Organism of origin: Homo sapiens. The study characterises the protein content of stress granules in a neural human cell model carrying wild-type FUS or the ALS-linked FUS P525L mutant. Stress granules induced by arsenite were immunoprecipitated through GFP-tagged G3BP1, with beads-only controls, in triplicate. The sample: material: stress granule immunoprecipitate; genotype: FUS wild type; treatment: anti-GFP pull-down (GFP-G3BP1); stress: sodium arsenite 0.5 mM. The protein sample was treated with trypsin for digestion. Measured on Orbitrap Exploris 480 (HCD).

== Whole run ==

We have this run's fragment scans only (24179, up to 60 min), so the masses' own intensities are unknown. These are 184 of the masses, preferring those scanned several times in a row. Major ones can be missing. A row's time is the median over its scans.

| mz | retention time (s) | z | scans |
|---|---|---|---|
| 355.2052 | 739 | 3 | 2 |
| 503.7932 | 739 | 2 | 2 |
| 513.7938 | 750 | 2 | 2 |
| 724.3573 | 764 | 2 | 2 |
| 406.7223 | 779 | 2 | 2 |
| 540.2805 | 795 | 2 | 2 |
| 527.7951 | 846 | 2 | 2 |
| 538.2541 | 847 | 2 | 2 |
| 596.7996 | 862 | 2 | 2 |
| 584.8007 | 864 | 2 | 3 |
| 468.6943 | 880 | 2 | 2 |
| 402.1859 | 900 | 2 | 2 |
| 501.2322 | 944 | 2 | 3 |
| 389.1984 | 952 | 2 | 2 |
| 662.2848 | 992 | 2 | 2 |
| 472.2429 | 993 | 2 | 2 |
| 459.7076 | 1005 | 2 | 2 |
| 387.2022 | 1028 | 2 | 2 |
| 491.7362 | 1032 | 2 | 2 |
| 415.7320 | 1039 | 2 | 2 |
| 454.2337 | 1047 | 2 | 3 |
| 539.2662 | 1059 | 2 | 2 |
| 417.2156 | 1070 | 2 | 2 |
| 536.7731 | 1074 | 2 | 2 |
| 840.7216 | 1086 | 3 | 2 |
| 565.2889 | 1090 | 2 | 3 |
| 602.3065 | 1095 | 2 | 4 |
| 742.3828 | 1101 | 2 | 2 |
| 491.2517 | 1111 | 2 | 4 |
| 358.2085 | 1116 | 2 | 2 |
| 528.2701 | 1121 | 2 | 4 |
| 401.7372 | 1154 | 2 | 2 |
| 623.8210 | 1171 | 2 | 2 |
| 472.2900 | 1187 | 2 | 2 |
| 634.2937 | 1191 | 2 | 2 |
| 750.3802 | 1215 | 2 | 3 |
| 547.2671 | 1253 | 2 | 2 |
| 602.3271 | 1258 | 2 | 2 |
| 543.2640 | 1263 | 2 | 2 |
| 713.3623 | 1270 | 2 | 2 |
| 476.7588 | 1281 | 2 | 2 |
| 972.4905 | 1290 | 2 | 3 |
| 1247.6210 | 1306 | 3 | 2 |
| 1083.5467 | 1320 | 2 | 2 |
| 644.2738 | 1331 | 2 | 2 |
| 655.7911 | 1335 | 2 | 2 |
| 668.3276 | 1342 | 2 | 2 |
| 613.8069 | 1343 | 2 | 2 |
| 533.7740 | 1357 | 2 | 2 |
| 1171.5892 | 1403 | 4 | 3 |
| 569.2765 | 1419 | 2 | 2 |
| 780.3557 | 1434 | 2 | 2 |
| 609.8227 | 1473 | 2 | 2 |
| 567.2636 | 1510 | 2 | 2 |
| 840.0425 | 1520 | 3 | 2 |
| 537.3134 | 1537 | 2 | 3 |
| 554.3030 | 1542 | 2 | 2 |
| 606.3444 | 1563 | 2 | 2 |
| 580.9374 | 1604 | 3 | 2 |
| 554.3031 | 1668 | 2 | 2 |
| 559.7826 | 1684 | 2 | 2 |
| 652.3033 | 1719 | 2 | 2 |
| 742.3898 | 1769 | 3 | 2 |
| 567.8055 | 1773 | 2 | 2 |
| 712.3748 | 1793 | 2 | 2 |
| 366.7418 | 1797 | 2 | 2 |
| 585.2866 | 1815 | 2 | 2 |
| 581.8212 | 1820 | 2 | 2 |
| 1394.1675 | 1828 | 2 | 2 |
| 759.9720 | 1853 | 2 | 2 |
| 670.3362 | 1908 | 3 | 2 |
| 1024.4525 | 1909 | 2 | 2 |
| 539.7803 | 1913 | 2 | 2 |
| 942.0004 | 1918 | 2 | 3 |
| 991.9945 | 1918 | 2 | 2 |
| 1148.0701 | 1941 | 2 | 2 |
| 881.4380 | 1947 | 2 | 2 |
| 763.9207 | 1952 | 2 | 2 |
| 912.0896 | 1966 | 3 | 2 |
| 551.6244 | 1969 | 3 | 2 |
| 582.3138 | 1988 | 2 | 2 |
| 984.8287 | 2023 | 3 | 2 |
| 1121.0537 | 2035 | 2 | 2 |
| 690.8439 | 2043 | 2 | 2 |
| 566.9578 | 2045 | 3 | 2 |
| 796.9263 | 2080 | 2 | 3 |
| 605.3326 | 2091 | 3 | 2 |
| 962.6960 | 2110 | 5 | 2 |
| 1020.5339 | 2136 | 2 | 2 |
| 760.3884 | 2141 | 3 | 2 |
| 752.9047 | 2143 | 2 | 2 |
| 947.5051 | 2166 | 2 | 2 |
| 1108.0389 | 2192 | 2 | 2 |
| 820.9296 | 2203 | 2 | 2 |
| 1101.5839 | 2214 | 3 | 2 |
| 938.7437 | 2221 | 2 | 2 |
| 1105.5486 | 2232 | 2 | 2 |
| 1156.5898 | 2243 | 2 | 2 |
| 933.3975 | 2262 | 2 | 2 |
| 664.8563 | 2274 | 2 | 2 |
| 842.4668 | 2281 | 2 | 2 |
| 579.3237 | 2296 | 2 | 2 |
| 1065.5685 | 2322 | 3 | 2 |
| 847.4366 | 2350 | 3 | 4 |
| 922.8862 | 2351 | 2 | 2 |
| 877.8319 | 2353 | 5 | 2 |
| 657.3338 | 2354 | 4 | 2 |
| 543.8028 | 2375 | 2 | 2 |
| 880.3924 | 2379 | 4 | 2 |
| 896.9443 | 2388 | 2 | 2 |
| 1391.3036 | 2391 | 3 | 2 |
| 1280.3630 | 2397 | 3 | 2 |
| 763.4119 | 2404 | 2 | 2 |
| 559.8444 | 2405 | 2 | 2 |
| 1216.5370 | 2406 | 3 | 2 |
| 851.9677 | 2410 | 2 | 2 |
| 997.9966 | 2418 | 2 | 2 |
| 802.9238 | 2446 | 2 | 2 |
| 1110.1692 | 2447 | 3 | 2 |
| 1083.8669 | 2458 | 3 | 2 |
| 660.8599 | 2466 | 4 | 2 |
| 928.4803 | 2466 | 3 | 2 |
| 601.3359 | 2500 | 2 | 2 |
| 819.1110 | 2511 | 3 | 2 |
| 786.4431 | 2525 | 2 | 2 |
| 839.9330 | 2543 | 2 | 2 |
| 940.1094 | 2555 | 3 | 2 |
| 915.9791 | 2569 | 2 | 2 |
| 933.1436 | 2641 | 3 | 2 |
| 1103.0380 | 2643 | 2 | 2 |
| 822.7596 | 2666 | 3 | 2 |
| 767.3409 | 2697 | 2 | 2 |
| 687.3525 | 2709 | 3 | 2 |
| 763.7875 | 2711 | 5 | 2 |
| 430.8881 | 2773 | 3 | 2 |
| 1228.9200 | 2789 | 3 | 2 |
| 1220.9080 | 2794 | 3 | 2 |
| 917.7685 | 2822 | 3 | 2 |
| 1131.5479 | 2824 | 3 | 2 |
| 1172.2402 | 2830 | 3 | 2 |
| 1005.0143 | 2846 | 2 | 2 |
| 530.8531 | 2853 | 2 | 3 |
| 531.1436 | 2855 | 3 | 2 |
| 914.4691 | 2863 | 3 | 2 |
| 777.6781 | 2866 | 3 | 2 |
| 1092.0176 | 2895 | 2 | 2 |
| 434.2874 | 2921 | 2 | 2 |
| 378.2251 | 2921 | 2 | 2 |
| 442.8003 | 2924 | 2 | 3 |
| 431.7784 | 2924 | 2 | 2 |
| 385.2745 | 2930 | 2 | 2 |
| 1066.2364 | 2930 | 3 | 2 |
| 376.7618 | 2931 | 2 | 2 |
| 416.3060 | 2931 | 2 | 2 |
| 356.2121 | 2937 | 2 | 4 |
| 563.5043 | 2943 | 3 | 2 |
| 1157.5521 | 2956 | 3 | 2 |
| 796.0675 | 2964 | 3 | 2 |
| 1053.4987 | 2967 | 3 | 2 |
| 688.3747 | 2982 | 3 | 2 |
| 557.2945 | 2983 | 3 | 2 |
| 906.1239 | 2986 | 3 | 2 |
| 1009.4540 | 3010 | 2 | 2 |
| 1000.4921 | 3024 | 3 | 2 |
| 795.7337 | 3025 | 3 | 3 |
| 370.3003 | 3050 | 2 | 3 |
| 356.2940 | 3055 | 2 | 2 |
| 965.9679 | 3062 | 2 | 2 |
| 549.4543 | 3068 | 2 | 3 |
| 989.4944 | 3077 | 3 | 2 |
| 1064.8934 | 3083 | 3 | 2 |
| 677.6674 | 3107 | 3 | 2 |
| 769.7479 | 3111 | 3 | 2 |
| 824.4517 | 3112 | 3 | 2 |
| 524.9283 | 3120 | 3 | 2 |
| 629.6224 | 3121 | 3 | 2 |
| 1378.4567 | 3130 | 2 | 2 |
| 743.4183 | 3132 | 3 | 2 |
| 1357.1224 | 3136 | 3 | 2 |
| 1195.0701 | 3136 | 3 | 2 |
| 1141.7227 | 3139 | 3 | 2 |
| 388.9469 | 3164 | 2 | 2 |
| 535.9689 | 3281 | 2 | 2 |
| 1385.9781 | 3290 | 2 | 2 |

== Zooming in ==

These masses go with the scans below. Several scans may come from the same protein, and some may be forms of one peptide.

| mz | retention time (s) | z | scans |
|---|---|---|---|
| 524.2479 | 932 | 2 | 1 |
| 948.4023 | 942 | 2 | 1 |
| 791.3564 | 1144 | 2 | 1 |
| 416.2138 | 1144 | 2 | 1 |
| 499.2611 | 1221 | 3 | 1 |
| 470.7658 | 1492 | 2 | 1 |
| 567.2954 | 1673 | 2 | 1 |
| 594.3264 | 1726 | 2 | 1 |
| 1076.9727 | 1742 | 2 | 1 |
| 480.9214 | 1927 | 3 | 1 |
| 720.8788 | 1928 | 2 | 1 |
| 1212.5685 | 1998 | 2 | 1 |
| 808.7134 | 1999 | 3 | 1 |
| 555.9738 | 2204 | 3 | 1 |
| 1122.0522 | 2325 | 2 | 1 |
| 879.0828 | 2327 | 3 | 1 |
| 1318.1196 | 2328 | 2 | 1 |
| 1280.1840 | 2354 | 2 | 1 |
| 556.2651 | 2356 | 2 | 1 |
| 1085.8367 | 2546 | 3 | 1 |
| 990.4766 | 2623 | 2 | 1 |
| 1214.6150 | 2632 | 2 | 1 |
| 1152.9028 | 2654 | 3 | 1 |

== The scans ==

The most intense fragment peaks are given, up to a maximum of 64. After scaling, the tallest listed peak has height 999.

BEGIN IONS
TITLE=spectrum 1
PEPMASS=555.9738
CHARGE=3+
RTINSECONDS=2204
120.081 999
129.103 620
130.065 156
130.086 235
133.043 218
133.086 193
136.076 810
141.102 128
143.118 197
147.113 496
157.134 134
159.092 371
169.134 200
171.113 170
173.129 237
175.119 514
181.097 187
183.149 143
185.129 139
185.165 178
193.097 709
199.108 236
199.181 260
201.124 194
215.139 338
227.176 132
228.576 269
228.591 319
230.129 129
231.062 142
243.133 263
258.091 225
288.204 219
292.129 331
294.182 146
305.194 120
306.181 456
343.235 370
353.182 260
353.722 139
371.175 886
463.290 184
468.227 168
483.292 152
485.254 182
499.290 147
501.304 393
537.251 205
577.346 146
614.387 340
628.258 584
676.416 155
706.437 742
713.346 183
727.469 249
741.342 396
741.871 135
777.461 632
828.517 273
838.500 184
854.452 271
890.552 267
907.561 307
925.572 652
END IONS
Assignment: C(+57.02)PLPC(+57.02)IPTLIGTPVK, probability 0.99
Peaks accounted for:
371.175: b3
925.572: y9
129.103: y1-18
628.258: b5
147.113: y1
741.342: b6
501.304: y5
343.235: y3
614.387: y6
907.561: y9-18
828.517: y8
727.469: y7
130.086: y1-17
258.091: b2
133.043: a1
463.290: y9^2
713.346: a6
468.227: b4
483.292: y5-18

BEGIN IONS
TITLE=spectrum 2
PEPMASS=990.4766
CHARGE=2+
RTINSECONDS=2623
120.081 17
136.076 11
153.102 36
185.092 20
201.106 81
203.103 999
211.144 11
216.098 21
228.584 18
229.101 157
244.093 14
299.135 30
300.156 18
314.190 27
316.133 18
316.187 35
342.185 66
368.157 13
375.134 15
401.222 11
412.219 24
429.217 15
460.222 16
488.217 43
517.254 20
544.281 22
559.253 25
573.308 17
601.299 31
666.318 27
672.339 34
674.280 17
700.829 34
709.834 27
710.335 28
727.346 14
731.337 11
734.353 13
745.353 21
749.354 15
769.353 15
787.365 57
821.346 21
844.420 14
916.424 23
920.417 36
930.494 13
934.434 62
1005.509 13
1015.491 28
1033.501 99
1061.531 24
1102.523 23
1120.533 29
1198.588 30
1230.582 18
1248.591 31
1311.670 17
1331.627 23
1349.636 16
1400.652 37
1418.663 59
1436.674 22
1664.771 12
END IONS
Assignment: IGEGMLADFVSQTSPMIPS, probability 0.99
Peaks accounted for:
203.103: y2
229.101: internal-PM
1033.501: b10
201.106: internal-PM-28
342.185: internal-PMI
934.434: b9
1418.663: b14-18
787.365: b8
488.217: b5
153.102: b2-18
316.187: y3
672.339: b7
601.299: b6
1248.591: b12
1120.533: b11
1015.491: b10-18
1102.523: b11-18
916.424: b9-18
1331.627: b13-18
1436.674: b14
544.281: y5
216.098: internal-SQ
185.092: y2-18
316.133: internal-SPM
1230.582: b12-18
300.156: b3
120.081: imm. F
573.308: a6
460.222: a5
1349.636: b13
769.353: b8-18
429.217: y4-18
375.134: internal-GEGM
244.093: internal-GEG
1005.509: a10
1664.771: b16
211.144: internal-IP

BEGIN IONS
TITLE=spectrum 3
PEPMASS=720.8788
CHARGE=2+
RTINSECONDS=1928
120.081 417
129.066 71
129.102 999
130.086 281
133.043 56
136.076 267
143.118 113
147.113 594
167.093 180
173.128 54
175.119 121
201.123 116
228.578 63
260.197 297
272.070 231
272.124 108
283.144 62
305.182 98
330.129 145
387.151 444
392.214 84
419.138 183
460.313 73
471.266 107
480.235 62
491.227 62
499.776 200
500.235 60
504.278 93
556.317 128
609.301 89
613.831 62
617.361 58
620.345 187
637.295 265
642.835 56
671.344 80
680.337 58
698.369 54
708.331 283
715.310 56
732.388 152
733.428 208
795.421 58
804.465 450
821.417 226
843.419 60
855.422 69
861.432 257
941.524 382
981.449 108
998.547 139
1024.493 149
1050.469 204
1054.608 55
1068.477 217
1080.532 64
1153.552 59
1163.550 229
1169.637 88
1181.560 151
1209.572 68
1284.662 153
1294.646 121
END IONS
Assignment: (+57.02)-VDDIHAIC(+57.02)SLLK, probability 0.85
Peaks accounted for:
129.102: a1
147.113: y1
804.465: y7
387.151: b3
941.524: y8
260.197: y2
708.331: b6
130.086: y1-17
637.295: b5
1163.550: b10-18
821.417: b7
1068.477: b9
733.428: y6
1050.469: b9-18
620.345: y5
1284.662: y11
1181.560: b10
1294.646: b11
201.123: internal-SL
272.124: b2
981.449: b8
471.266: y8^2
609.301: a5
1169.637: y10
460.313: y4
491.227: b8^2
500.235: b4
680.337: a6
133.043: imm. C(cam)
642.835: y11^2
1054.608: y9
173.128: internal-SL-28

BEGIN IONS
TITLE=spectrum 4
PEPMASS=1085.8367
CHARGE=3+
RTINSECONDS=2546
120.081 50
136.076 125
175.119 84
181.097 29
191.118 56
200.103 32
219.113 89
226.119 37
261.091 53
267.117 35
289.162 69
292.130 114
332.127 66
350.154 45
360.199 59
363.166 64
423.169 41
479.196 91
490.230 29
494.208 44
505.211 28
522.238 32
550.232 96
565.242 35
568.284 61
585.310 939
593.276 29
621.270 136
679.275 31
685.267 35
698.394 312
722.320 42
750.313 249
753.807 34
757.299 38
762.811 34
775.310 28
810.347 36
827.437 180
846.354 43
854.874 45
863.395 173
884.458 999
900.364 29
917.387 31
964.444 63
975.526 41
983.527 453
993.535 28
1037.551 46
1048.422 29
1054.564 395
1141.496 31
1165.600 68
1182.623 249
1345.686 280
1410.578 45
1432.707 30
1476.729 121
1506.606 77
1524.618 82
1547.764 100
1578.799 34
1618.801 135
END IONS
Assignment: AFMEAAEITDEDNSIAAMYQAVGELPQANR, probability 0.99
Peaks accounted for:
884.458: y8
585.310: y5
983.527: y9
1054.564: y10
698.394: y6
1345.686: y12
1182.623: y11
750.313: b7
827.437: y7
863.395: b8
621.270: b6
1618.801: y15
136.076: imm. Y
1476.729: y13
292.130: internal-YQ
1547.764: y14
550.232: b5
479.196: b4
219.113: b2
175.119: y1
1524.618: b14
1506.606: b14-18
289.162: y2
1165.600: y11-17
332.127: internal-MEA
363.166: internal-YQA
964.444: b9
568.284: y5-17
360.199: y3
191.118: a2
261.091: internal-ME
120.081: imm. F
350.154: b3
494.208: internal-AMYQ
722.320: a7
423.169: internal-MYQ
226.119: internal-PQ
522.238: a5
200.103: internal-QA
593.276: a6

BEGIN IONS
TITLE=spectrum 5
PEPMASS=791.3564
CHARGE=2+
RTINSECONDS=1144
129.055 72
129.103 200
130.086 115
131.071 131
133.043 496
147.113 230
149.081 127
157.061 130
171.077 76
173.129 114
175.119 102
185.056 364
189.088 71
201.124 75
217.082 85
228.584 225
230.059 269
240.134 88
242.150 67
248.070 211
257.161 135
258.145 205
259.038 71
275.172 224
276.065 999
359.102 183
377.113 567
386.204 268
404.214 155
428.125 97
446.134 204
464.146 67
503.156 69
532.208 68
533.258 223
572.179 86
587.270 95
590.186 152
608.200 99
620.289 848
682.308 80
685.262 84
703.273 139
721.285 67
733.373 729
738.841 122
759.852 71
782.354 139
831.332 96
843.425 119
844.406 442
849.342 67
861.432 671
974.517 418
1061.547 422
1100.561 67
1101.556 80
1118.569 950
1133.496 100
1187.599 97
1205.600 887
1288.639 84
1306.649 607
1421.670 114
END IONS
Assignment: C(+57.02)DTSGSIQLSEEQK, probability 0.99
Peaks accounted for:
276.065: b2
1118.569: y10
1205.600: y11
620.289: y5
733.373: y6
861.432: y7
1306.649: y12
377.113: b3
133.043: a1
844.406: y7-17
1061.547: y9
974.517: y8
386.204: y3-18
147.113: y1
275.172: y2
533.258: y4
248.070: a2
258.145: y2-17
446.134: b4-18
129.103: y1-18
359.102: b3-18
404.214: y3
590.186: b6-18
703.273: b7-18
782.354: prec-18^2
257.161: y2-18
843.425: y7-18
130.086: y1-17
1421.670: y13
173.129: internal-SI-28
608.200: b6
1187.599: y11-18
831.332: b8-18
217.082: internal-DT
1288.639: y12-18
1101.556: y10-18+i
171.077: internal-TS-18
201.124: internal-SI
189.088: internal-TS
503.156: b5-18
242.150: internal-IQ
464.146: b4
1100.561: y10-18
721.285: b7
849.342: b8

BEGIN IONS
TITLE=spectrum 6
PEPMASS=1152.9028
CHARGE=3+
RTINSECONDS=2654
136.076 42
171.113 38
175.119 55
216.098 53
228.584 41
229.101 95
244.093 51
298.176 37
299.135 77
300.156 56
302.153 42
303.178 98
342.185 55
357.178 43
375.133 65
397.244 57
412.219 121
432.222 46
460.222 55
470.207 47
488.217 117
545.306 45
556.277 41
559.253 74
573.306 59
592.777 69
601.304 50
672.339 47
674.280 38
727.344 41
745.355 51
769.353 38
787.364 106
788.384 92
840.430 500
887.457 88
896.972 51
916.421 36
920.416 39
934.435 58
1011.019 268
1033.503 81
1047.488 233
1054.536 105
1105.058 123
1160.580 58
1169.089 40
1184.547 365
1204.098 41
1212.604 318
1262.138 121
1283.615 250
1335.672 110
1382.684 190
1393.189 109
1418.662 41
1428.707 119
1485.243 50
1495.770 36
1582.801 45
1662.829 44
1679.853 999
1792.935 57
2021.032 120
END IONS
Compared with scan 2, this peptide measures about 1476.75 Da heavier. The peaks in common include scan 2's b3, b5, b6, b7, b8, b9 and b10. Shifted by that mass: that scan's y2 to 1679.853 (y14 here), y3 to 1792.935 (y15 here), y5 to 2021.032 (y17 here).
Assignment: IGEGMLADFVSQTSPMIPSIVVHC(+57.02)VNEIEQR, probability 0.99
Peaks accounted for:
1679.853: y14
840.430: y14^2
1184.547: y9
1212.604: y21^2
1011.019: y17^2
1283.615: y10
1047.488: y8
1382.684: y11
1105.058: y19^2
1262.138: y22^2
2021.032: y17
1428.707: y25^2
488.217: b5
1335.672: y23^2
1393.189: y24^2
787.364: b8
1054.536: y18^2
303.178: y2
229.101: internal-PM
788.384: y6
887.457: y7
1033.503: b10
592.777: y9^2
375.133: internal-GEGM
573.306: a6
934.435: b9
1160.580: y20-17^2
1792.935: y15
397.244: internal-PSIV
300.156: b3
460.222: a5
342.185: internal-PMI
175.119: y1
216.098: internal-SQ
244.093: internal-NE
896.972: y15^2
1485.243: y26^2
601.304: b6
470.207: b5-18
672.339: b7
432.222: y3
545.306: y4
1582.801: y13
1662.829: y14-17
357.178: b4
302.153: internal-GML
1418.662: b14-18
1204.098: y21-17^2
1169.089: y20^2
171.113: b2
769.353: b8-18
298.176: internal-IPS
916.421: b9-18
1495.770: y12

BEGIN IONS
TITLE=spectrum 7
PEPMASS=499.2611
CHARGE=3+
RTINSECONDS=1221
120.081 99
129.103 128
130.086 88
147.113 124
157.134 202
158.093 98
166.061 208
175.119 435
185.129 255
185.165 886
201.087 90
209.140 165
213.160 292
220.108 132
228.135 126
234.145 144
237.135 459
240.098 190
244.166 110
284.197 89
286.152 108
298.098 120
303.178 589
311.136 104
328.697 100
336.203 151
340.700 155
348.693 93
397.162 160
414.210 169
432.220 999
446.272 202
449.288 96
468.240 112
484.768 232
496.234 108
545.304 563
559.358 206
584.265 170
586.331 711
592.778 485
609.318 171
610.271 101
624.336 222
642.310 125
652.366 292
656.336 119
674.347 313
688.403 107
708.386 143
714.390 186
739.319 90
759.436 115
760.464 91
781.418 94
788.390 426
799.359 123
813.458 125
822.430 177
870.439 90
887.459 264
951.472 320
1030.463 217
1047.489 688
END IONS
Compared with scan 6, this peptide measures about 1960.93 Da lighter. Shared peaks include scan 6's y1, y2, y3, y4, y6, y7, y8 and y9^2.
Assignment: IVVHC(+57.02)VNEIEQR, probability 0.99
Peaks accounted for:
432.220: y3
185.165: a2
1047.489: y8
303.178: y2
545.304: y4
592.778: y9^2
237.135: internal-VH
175.119: y1
788.390: y6
951.472: b8
674.347: y5
213.160: b2
887.459: y7
1030.463: y8-17
822.430: b7
609.318: b5
584.265: y9-17^2
414.210: y3-18
209.140: internal-VH-28
336.203: internal-VVH
708.386: b6
642.310: y10^2
298.098: internal-HC(+57.02)
656.336: y5-18
286.152: y2-17
496.234: internal-VVHC(+57.02)
158.093: y1-17
449.288: b4
870.439: y7-17

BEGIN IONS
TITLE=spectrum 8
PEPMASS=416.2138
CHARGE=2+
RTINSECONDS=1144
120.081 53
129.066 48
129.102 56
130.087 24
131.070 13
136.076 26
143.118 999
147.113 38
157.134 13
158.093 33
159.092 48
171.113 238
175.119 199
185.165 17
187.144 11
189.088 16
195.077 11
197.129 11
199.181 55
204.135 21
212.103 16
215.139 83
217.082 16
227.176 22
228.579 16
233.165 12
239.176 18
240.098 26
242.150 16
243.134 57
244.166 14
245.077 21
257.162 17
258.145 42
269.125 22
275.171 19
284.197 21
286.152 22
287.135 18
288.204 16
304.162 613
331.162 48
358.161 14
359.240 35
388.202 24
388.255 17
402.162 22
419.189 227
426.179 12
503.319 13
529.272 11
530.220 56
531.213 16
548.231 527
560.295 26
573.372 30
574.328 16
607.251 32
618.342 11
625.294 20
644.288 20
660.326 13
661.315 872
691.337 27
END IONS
Assignment: GLLEDER, probability 0.99
Peaks accounted for:
143.118: a2
661.315: y5
304.162: y2
548.231: y4
171.113: b2
419.189: y3
175.119: y1
215.139: internal-LE-28
243.134: internal-LE
530.220: y4-18
199.181: internal-LL-28
331.162: y5^2
158.093: y1-17
402.162: y3-17
227.176: internal-LL
286.152: y2-18
245.077: internal-ED
284.197: b3
644.288: y5-17
287.135: y2-17
217.082: internal-ED-28
358.161: internal-LED

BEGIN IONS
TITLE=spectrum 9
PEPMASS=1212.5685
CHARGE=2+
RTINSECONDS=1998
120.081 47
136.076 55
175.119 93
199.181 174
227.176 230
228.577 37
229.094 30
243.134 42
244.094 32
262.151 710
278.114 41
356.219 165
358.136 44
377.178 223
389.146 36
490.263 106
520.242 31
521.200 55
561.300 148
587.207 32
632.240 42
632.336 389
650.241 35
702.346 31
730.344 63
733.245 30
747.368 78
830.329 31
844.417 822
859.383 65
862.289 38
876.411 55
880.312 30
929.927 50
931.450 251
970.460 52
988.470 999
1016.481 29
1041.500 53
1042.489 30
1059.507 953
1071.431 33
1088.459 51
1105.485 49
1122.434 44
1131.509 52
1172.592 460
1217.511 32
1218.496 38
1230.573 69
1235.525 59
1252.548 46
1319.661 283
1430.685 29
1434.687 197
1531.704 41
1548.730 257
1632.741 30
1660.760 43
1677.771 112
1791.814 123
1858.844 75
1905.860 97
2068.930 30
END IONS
Assignment: ILEYNNENDFLAGSPDAAIDSR, probability 0.99
Peaks accounted for:
988.470: y10
1059.507: y11
844.417: y8
262.151: y2
1172.592: y12
632.336: y6
1319.661: y13
1548.730: y15
931.450: y9
227.176: b2
377.178: y3
1434.687: y14
199.181: a2
356.219: b3
561.300: y5
1791.814: y17
1677.771: b15
490.263: y4
1905.860: y18
175.119: y1
747.368: b6
859.383: b7-17
730.344: b6-17
1235.525: b10-17
876.411: b7
521.200: internal-EYNN
136.076: imm. Y
1041.500: y11-18
970.460: y10-18
1088.459: b9-17
1105.485: b9
120.081: imm. F
1252.548: b10
358.136: internal-NNE
1660.760: b15-17
243.134: internal-LE
278.114: internal-YN
1531.704: y15-17
244.094: internal-NE
520.242: internal-LEYN
229.094: internal-NN
2068.930: y19
1042.489: y11-17

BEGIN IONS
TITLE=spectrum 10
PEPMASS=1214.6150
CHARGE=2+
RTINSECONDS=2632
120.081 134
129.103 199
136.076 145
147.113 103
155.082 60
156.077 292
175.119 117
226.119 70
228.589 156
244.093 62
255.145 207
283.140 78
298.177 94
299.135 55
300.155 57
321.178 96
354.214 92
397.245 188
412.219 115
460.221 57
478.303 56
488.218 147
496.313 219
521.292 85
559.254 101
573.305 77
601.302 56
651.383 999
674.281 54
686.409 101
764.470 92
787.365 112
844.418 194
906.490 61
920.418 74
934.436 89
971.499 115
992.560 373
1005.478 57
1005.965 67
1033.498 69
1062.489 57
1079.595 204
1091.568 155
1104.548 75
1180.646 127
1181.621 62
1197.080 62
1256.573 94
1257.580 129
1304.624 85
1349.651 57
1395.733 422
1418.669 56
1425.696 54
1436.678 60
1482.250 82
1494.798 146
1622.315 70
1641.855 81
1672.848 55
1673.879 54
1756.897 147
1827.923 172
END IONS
Relative to scan 2, this peptide measures about 448.28 Da heavier. Shared peaks include that scan's b3, b5, b6, b8, b9, b10, b13 and b14. Moved by the same mass: scan 2's y2 to 651.383 (y6 here), y3 to 764.470 (y7 here), y5 to 992.560 (y9 here).
Assignment: IGEGMLADFVSQTSPMIPSIVVH, probability 0.99
Peaks accounted for:
651.383: y6
1395.733: y13
992.560: y9
156.077: y1
496.313: internal-PSIVV
255.145: y2
1079.595: y10
397.245: internal-PSIV
1827.923: y17
488.218: b5
1756.897: y16
1494.798: y14
120.081: imm. F
1180.646: y11
787.365: b8
298.177: internal-IPS
354.214: y3
764.470: y7
934.436: b9
1641.855: y15
573.305: a6
1033.498: b10
244.093: internal-GEG
1436.678: b14
1349.651: b13
460.221: a5
300.155: b3
601.302: b6
1418.669: b14-18

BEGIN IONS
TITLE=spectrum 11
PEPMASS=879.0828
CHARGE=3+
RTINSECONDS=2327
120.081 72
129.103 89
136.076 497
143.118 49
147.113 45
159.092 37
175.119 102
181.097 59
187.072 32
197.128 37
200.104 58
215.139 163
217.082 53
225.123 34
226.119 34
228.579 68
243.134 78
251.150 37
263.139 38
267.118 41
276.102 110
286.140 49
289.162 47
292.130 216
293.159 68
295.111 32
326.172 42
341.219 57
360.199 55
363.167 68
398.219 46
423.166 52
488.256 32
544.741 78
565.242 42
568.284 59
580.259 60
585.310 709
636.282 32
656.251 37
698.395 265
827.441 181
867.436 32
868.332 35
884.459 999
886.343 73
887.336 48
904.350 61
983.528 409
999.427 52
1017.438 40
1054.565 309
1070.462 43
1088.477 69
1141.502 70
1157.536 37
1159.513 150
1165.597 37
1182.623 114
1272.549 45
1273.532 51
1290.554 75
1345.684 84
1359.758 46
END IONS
Against scan 4, the neutral mass is about 620.26 Da lighter. Recurring here: scan 4's y5, y6, y7, y8, y9, y10, y11 and y12. Moved by the same mass: scan 4's b8 to 243.134 (b2 here), b14 to 904.350 (b8 here).
Assignment: EITDEDNSIAAMYQAVGELPQANR, probability 0.99
Peaks accounted for:
884.459: y8
585.310: y5
136.076: imm. Y
983.528: y9
1054.565: y10
698.395: y6
292.130: internal-YQ
827.441: y7
215.139: a2
1159.513: b11
1182.623: y11
175.119: y1
1345.684: y12
243.134: b2
1290.554: b12
886.343: b8-18
1141.502: b11-18
1088.477: b10
293.159: y5^2
363.167: internal-YQA
904.350: b8
568.284: y5-17
200.104: internal-QA
360.199: y3
217.082: internal-TD
999.427: b9-18
1273.532: b12-17
286.140: internal-VGE
289.162: y2
1272.549: b12-18
1070.462: b10-18
326.172: b3-18
267.118: internal-MY-28
1017.438: b9
1165.597: y11-17
225.123: b2-18
226.119: internal-PQ
295.111: internal-MY
488.256: y4
187.072: internal-GE
867.436: y8-17

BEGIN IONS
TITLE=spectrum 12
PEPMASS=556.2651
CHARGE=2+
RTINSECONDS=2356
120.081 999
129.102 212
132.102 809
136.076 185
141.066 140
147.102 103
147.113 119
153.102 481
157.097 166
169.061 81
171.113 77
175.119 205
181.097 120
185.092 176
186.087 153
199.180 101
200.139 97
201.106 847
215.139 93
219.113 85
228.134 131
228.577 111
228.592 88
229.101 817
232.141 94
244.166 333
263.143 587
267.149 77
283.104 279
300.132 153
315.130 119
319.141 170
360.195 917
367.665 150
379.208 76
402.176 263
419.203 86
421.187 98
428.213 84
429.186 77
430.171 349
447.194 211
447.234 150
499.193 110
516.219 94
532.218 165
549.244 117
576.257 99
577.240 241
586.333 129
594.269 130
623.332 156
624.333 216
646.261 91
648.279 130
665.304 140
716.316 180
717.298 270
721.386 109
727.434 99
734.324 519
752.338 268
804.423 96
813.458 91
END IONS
Assignment: QGNFFASPML, probability 0.99
Peaks accounted for:
120.081: imm. F
360.195: y3
201.106: internal-PM-28
229.101: internal-PM
132.102: y1
263.143: y2
734.324: b7-18
430.171: b4-17
283.104: b3-17
752.338: b7
577.240: b5-17
185.092: internal-SP
319.141: internal-GNF
157.097: internal-SP-28
300.132: b3
186.087: b2
665.304: b6
648.279: b6-17
594.269: b5
576.257: b5-18
219.113: internal-FA
169.061: b2-17
429.186: b4-18

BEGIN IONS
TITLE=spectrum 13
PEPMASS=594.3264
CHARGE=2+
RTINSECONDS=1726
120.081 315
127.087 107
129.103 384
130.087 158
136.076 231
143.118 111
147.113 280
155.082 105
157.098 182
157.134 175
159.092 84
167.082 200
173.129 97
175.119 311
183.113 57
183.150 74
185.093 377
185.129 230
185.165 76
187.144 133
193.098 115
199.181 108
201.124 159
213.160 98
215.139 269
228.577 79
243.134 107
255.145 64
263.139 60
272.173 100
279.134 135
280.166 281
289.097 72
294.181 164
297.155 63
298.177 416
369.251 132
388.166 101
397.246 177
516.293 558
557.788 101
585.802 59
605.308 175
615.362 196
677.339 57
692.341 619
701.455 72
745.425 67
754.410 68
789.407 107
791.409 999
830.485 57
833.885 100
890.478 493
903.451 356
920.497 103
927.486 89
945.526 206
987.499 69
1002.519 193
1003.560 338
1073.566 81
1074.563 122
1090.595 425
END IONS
Assignment: PSLVVSGIMER, probability 0.99
Peaks accounted for:
791.409: y7
692.341: y6
890.478: y8
1090.595: y10
298.177: b3
185.093: b2
1003.560: y9
175.119: y1
280.166: b3-18
167.082: b2-18
157.098: a2
397.246: b4
605.308: y5
201.124: internal-SL
369.251: a4
213.160: internal-LV
173.129: internal-SL-28
1073.566: y10-17
185.165: internal-LV-28
183.113: internal-SL-18

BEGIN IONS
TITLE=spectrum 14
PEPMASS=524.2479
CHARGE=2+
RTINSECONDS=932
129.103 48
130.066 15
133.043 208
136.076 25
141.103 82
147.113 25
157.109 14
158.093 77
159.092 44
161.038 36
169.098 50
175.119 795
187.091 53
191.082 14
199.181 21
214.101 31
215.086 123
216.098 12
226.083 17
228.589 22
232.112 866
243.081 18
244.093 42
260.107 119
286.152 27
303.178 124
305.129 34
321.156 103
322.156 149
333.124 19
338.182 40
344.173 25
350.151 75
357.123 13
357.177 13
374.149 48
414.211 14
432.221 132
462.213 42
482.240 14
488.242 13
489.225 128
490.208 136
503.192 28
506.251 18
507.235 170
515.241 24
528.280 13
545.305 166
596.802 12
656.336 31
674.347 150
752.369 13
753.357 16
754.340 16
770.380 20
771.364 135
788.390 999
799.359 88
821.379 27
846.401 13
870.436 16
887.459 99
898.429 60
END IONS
Compared with scan 7, the neutral mass is about 448.28 Da lighter. The peaks in common include scan 7's y1, y2, y3, y4, y5, y6 and y7. Moved by the same mass: that scan's b6 to 260.107 (b2 here), b7 to 374.149 (b3 here), b8 to 503.192 (b4 here).
Assignment: C(+57.02)VNEIEQR, probability 0.99
Peaks accounted for:
788.390: y6
232.112: a2
175.119: y1
133.043: a1
545.305: y4
674.347: y5
771.364: y6-17
432.221: y3
303.178: y2
260.107: b2
887.459: y7
158.093: y1-17
374.149: b3
244.093: internal-NE
656.336: y5-18
503.192: b4
286.152: y2-17
515.241: prec-18^2
770.380: y6-18
226.083: internal-NE-18
870.436: y7-17
157.109: y1-18
414.211: y3-18
528.280: y4-17
357.123: b3-17
357.177: internal-NEI
216.098: internal-NE-28

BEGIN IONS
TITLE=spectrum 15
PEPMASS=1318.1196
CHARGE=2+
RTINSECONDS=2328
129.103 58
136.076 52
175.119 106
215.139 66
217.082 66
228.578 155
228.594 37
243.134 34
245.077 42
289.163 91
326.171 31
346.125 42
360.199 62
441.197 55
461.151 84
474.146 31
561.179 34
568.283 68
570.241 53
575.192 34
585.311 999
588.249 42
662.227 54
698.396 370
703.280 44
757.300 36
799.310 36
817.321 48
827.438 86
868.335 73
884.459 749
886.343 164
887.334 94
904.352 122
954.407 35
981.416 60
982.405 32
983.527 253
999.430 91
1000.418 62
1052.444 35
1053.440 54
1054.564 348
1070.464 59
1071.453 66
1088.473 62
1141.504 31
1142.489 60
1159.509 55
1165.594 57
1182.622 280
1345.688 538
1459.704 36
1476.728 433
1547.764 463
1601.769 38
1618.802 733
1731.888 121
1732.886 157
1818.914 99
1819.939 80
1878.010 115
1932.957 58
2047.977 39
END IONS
The same neutral mass as scan 11, at another charge and at about the same time. The peaks in common include that scan's y5, y6, y7, y8, y9, y10, y11 and y12.
Assignment: EITDEDNSIAAMYQAVGELPQANR, probability 0.99
Peaks accounted for:
585.311: y5
884.459: y8
1618.802: y15
1345.688: y12
1547.764: y14
1476.728: y13
698.396: y6
1054.564: y10
1182.622: y11
983.527: y9
886.343: b8-18
1732.886: y16+i
904.352: b8
1731.888: y16
175.119: y1
1818.914: y17
887.334: b8-17
999.430: b9-18
289.163: y2
827.438: y7
461.151: internal-TDED
568.283: y5-17
215.139: a2
1071.453: b10-17
217.082: internal-TD
1088.473: b10
360.199: y3
1000.418: b9-17
1142.489: b11-17
1070.464: b10-18
1932.957: y18
1165.594: y11-17
441.197: b4-18
1159.509: b11
570.241: b5-18
136.076: imm. Y
817.321: b7
703.280: b6
346.125: internal-TDE
245.077: internal-DE
588.249: b5
2047.977: y19
1601.769: y15-17
1459.704: y13-17
799.310: b7-18
243.134: b2
326.171: b3-18
1141.504: b11-18
474.146: internal-DEDN

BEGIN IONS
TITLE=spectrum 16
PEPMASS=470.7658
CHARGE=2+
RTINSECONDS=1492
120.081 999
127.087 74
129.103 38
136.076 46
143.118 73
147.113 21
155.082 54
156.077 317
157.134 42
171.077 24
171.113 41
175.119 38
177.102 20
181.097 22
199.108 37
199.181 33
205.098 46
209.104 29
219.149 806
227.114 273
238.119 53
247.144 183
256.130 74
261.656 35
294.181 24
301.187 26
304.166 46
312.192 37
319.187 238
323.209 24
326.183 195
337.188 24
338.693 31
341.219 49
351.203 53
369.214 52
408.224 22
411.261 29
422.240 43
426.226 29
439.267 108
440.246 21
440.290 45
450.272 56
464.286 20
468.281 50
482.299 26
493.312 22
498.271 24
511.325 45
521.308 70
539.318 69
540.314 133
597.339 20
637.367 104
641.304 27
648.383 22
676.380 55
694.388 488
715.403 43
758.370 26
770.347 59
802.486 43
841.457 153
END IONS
Assignment: VFGPTIVAH, probability 0.99
Peaks accounted for:
120.081: imm. F
219.149: a2
694.388: y7
156.077: y1
227.114: y2
319.187: y6^2
326.183: y3
247.144: b2
841.457: y8
540.314: y5
439.267: y4
637.367: y6
127.087: internal-GP-28
256.130: internal-GPT
143.118: internal-VA-28
676.380: y7-18
155.082: internal-GP
238.119: internal-GPT-18
369.214: internal-GPTI
205.098: internal-FG
304.166: b3
171.113: internal-VA
199.108: internal-PT
312.192: internal-PTI
261.656: y5-18^2
338.693: y7-18^2
411.261: internal-PTIV
209.104: y2-18
482.299: internal-PTIVA
294.181: internal-PTI-18
181.097: internal-PT-18
177.102: internal-FG-28
597.339: b6-18

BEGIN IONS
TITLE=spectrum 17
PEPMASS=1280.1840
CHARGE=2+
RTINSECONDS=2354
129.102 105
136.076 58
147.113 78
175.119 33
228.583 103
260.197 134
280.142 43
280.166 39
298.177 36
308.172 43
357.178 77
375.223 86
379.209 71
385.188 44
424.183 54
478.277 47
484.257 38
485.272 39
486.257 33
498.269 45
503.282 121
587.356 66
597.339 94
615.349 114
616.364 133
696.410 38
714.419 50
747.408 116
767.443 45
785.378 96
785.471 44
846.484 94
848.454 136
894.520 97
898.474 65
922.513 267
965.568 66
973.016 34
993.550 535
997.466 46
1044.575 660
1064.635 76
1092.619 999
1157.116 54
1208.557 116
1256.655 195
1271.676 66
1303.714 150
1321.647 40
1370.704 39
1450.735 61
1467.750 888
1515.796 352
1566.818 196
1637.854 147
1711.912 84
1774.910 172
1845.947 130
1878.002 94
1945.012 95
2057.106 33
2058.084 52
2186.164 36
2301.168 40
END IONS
Relative to scan 16, this peptide measures about 1618.84 Da heavier. Shifted by that mass: that scan's y1 to 1774.910 (y16 here), y2 to 1845.947 (y17 here), y3 to 1945.012 (y18 here).
Assignment: VFGPTIVAHAVPNPDPVTMLQDIK, probability 0.99
Peaks accounted for:
1092.619: b11
1467.750: y13
1044.575: y9
993.550: b10
1515.796: b15
922.513: b9
1566.818: y14
1256.655: y11
1774.910: y16
1303.714: b13
1637.854: y15
848.454: y7
260.197: y2
616.364: y5
1845.947: y17
503.282: y4
747.408: y6
615.349: b6
129.102: y1-18
894.520: a9
1945.012: y18
597.339: b6-18
375.223: y3
1711.912: b17
147.113: y1
357.178: internal-LQD
379.209: internal-VAHA
1271.676: prec-17^2
587.356: a6
898.474: b18-17^2
1450.735: y13-17
1157.116: y22^2
424.183: internal-PNPD
714.419: b7
767.443: b8-18
280.142: internal-AHA
308.172: internal-VAH
280.166: internal-PVT-18
485.272: y4-18
1370.704: y12
696.410: b7-18
484.257: b5-18
298.177: internal-PVT
973.016: y18^2
486.257: y4-17

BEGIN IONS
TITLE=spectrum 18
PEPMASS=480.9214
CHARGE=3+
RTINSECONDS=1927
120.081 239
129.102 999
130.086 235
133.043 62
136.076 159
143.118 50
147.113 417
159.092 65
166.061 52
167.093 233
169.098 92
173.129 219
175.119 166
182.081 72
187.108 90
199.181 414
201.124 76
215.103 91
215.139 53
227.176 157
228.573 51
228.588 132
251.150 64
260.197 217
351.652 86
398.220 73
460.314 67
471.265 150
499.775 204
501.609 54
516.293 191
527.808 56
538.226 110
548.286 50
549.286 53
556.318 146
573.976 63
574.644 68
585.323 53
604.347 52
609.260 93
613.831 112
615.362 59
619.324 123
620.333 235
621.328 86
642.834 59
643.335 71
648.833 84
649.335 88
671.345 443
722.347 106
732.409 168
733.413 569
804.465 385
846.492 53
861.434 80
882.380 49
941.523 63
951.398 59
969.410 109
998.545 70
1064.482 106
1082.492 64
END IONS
Same neutral mass as scan 3, at another charge and at about the same time. A modification may sit on another residue here, which would move the fragments between the two sites. The peaks in common include that scan's y1, y2, y4 and y7.
Assignment: VDDIH(+57.02)AIC(+57.02)SLLK, probability 0.70
Peaks accounted for:
129.102: y1-18
671.345: y11^2
147.113: y1
804.465: y7
130.086: y1-17
260.197: y2
499.775: y8^2
556.318: y9^2
613.831: y10^2
538.226: internal-DDIH(+57.02)
215.103: b2
187.108: a2
998.545: y8
460.314: y4
133.043: imm. C(cam)

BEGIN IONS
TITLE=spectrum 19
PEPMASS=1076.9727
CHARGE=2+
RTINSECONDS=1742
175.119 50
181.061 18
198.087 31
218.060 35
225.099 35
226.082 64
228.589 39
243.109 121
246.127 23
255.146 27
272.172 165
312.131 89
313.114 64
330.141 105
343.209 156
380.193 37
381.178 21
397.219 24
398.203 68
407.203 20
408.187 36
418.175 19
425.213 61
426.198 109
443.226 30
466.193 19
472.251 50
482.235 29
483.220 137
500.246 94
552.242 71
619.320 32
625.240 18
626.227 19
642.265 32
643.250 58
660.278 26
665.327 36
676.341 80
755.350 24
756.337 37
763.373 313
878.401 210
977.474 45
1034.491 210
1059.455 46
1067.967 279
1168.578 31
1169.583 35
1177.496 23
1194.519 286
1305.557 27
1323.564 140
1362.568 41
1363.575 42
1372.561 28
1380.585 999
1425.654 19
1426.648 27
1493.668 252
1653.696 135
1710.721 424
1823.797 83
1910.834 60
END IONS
Assignment: QNSLGC(+57.02)IGEC(+57.02)GVDSGFEAPR, probability 0.99
Peaks accounted for:
1380.585: y13
1710.721: y16
763.373: y7
1194.519: y11
1067.967: prec-18^2
1493.668: y14
878.401: y8
1034.491: y10
272.172: y2
343.209: y3
1323.564: y12
483.220: b5-17
1653.696: y15
243.109: b2
426.198: b4-17
330.141: b3
500.246: b5
312.131: b3-18
1823.797: y17
676.341: y6
313.114: b3-17
226.082: b2-17
425.213: b4-18
1910.834: y18
643.250: b6-17
175.119: y1
472.251: y4
977.474: y9
1363.575: y13-18+i
1362.568: y13-18
756.337: b7-17
225.099: b2-18
218.060: internal-GC(+57.02)
619.320: y5
642.265: b6-18
443.226: b4
482.235: b5-18
1372.561: b13-18
255.146: y2-17
1305.557: y12-18
660.278: b6
755.350: b7-18
1177.496: y11-17
418.175: internal-SLGC(+57.02)

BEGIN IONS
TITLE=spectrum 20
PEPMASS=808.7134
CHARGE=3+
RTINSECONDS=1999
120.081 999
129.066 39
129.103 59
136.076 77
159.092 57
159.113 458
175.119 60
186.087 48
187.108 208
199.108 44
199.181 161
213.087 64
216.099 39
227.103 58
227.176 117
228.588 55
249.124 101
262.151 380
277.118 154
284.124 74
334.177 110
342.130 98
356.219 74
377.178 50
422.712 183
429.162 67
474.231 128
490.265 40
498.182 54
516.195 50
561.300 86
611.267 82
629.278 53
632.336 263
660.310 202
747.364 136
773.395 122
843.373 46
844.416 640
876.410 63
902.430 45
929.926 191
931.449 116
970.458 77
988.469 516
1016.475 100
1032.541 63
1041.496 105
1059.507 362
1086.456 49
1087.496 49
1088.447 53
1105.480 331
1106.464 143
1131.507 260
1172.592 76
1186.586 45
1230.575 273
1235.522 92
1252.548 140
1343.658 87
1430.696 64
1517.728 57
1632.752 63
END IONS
The same neutral mass as scan 9, at another charge and at about the same time. Recurring here: that scan's y4, y5, y6, y8, y9, y10, y11 and y12.
Assignment: ILEYNNENDFLAGSPDAAIDSR, probability 0.99
Peaks accounted for:
120.081: imm. F
844.416: y8
988.469: y10
262.151: y2
1059.507: y11
1105.480: b9
632.336: y6
422.712: y8^2
199.181: a2
1252.548: b10
747.364: b6
227.176: b2
931.449: y9
1041.496: y11-18
1235.522: b10-17
561.300: y5
136.076: imm. Y
970.458: y10-18
1172.592: y12
356.219: b3
284.124: internal-PDA
213.087: internal-PD
876.410: b7
175.119: y1
1088.447: b9-17
377.178: y3
490.265: y4
216.099: internal-AGS
129.066: internal-AG

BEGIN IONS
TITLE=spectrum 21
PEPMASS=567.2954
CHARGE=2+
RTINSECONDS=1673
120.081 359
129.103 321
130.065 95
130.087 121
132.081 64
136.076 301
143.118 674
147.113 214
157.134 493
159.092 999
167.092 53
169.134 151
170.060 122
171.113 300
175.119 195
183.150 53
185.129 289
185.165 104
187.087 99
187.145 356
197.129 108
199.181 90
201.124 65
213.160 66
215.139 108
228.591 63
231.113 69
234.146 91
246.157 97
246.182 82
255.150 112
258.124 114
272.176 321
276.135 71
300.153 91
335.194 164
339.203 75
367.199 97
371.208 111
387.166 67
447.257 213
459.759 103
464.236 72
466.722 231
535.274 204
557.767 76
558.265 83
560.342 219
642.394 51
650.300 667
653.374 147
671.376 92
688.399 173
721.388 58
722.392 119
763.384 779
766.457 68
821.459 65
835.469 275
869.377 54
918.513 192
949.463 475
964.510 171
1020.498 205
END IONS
Assignment: LAWLDAETSK, probability 0.99
Peaks accounted for:
159.092: imm. W
763.384: y7
650.300: y6
157.134: a2
949.463: y8
129.103: y1-18
185.129: b2
466.722: y8-17^2
147.113: y1
1020.498: y9
535.274: y5
335.194: y3
130.087: y1-17
258.124: internal-AW
371.208: b3
234.146: y2
300.153: internal-LDA
464.236: y4

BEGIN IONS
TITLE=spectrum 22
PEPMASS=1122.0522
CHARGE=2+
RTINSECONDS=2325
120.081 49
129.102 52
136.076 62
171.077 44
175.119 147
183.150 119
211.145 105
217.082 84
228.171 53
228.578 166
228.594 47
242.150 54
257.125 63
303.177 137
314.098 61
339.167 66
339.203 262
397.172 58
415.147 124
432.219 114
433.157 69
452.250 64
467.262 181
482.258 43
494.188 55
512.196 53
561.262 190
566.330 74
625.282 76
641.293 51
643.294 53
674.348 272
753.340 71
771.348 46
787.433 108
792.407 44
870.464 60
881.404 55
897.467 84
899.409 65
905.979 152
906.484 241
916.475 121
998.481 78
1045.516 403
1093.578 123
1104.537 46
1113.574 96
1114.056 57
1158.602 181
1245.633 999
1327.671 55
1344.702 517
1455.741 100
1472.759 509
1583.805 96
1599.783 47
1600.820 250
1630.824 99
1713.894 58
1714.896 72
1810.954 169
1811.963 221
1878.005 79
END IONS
Assignment: ESDTPLQQVSIEEILEEQR, probability 0.99
Peaks accounted for:
1245.633: y10
1344.702: y11
1472.759: y12
1045.516: y8
674.348: y5
339.203: internal-PLQ
1600.820: y13
906.484: y15^2+i
1811.963: y15+i
561.262: y4
1158.602: y9
467.262: internal-PLQQ
1810.954: y15
905.979: y15^2
175.119: y1
303.177: y2
415.147: b4-18
916.475: y7
183.150: internal-PL-28
432.219: y3
787.433: y6
211.145: internal-PL
1455.741: y12-17
1583.805: y13-17
897.467: y15-17^2
217.082: b2
998.481: b9
625.282: b6-18
566.330: internal-PLQQV
1714.896: y14+i
753.340: b7-18
433.157: b4
899.409: b8
257.125: internal-QQ
314.098: b3-18
1713.894: y14
1327.671: y11-17
881.404: b8-18
242.150: internal-LQ
512.196: b5-18
643.294: b6
771.348: b7
792.407: y13-17^2

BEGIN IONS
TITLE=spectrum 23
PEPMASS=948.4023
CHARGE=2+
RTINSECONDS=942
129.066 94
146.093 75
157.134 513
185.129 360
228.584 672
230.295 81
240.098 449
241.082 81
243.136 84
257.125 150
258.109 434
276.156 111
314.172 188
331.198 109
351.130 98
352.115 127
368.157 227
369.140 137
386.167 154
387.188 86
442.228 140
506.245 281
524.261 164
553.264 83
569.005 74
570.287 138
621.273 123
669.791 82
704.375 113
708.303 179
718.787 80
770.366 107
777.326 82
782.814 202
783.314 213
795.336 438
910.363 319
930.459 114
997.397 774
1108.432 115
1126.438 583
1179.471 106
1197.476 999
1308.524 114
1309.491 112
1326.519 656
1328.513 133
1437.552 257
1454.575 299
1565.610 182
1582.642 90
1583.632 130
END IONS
Assignment: ALEQQEAESDSSDTEEK, probability 0.99
Peaks accounted for:
1197.476: y11
997.397: y9
1326.519: y12
1126.438: y10
157.134: a2
240.098: internal-EQ-18
795.336: y7
258.109: internal-EQ
185.129: b2
910.363: y8
1454.575: y13
506.245: y4
1437.552: y13-17
368.157: internal-EQQ-18
783.314: y14-17^2
782.814: y14-18^2
314.172: b3
1565.610: y14-17
708.303: y6
386.167: internal-EQQ
257.125: internal-QQ
442.228: b4
570.287: b5
1583.632: y14+i
621.273: y5
1108.432: y10-18
1309.491: y12-17
276.156: y2
770.366: b7
1179.471: y11-18
1582.642: y14
387.188: y3-18
243.136: internal-LE
553.264: b5-17
777.326: y7-18
718.787: y13-18^2

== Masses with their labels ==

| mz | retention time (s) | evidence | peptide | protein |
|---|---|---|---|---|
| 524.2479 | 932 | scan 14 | C(+57.02)VNEIEQR | RACGAP1 |
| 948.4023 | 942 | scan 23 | ALEQQEAESDSSDTEEK | MAK16 |
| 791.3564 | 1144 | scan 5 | C(+57.02)DTSGSIQLSEEQK | RACGAP1 |
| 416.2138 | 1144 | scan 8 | GLLEDER | MEX3A (or a close relative) |
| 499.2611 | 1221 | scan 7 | IVVHC(+57.02)VNEIEQR | RACGAP1 |
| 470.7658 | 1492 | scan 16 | VFGPTIVAH | RACGAP1 |
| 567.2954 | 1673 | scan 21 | LAWLDAETSK | KIAA0753 |
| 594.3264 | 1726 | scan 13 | PSLVVSGIMER | MEX3A |
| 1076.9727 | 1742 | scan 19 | QNSLGC(+57.02)IGEC(+57.02)GVDSGFEAPR | MEX3A |
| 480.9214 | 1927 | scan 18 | VDDIH(+57.02)AIC(+57.02)SLLK (uncertain) | RACGAP1, if the peptide is right |
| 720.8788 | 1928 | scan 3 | (+57.02)-VDDIHAIC(+57.02)SLLK | RACGAP1 |
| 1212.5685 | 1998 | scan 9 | ILEYNNENDFLAGSPDAAIDSR | MEX3A |
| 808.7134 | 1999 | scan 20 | ILEYNNENDFLAGSPDAAIDSR | MEX3A |
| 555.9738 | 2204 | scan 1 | C(+57.02)PLPC(+57.02)IPTLIGTPVK | RACGAP1 |
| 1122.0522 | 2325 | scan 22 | ESDTPLQQVSIEEILEEQR | LSM1 |
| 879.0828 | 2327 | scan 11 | EITDEDNSIAAMYQAVGELPQANR | RACGAP1 |
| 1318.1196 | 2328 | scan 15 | EITDEDNSIAAMYQAVGELPQANR | RACGAP1 |
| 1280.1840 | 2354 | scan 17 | VFGPTIVAHAVPNPDPVTMLQDIK | RACGAP1 |
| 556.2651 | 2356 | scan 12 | QGNFFASPML | RACGAP1 |
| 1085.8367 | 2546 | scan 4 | AFMEAAEITDEDNSIAAMYQAVGELPQANR | RACGAP1 |
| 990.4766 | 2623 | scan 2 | IGEGMLADFVSQTSPMIPS | RACGAP1 |
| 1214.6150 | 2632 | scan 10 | IGEGMLADFVSQTSPMIPSIVVH | RACGAP1 |
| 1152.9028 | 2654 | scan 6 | IGEGMLADFVSQTSPMIPSIVVHC(+57.02)VNEIEQR | RACGAP1 |

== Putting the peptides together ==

- Scans 1, 2, 3, 4, 5, 6, 7, 10, 11, 12, 14, 15, 16 and 17: 13 peptides of Rac GTPase-activating protein 1 (RACGAP1, Q9H0H5). These scans cover residues 109-122, 331-376, 412-423, 441-470, 499-522 and 622-631 of its 632 residues. Scan 18 may belong here too.
- Scans 8, 9, 13, 19 and 20: 4 peptides of RNA-binding protein MEX3A (MEX3A, A1L020). These scans cover residues 2-12, 30-36, 295-316 and 336-355 of its 520 residues. 1 of the peptides could also come from a close relative.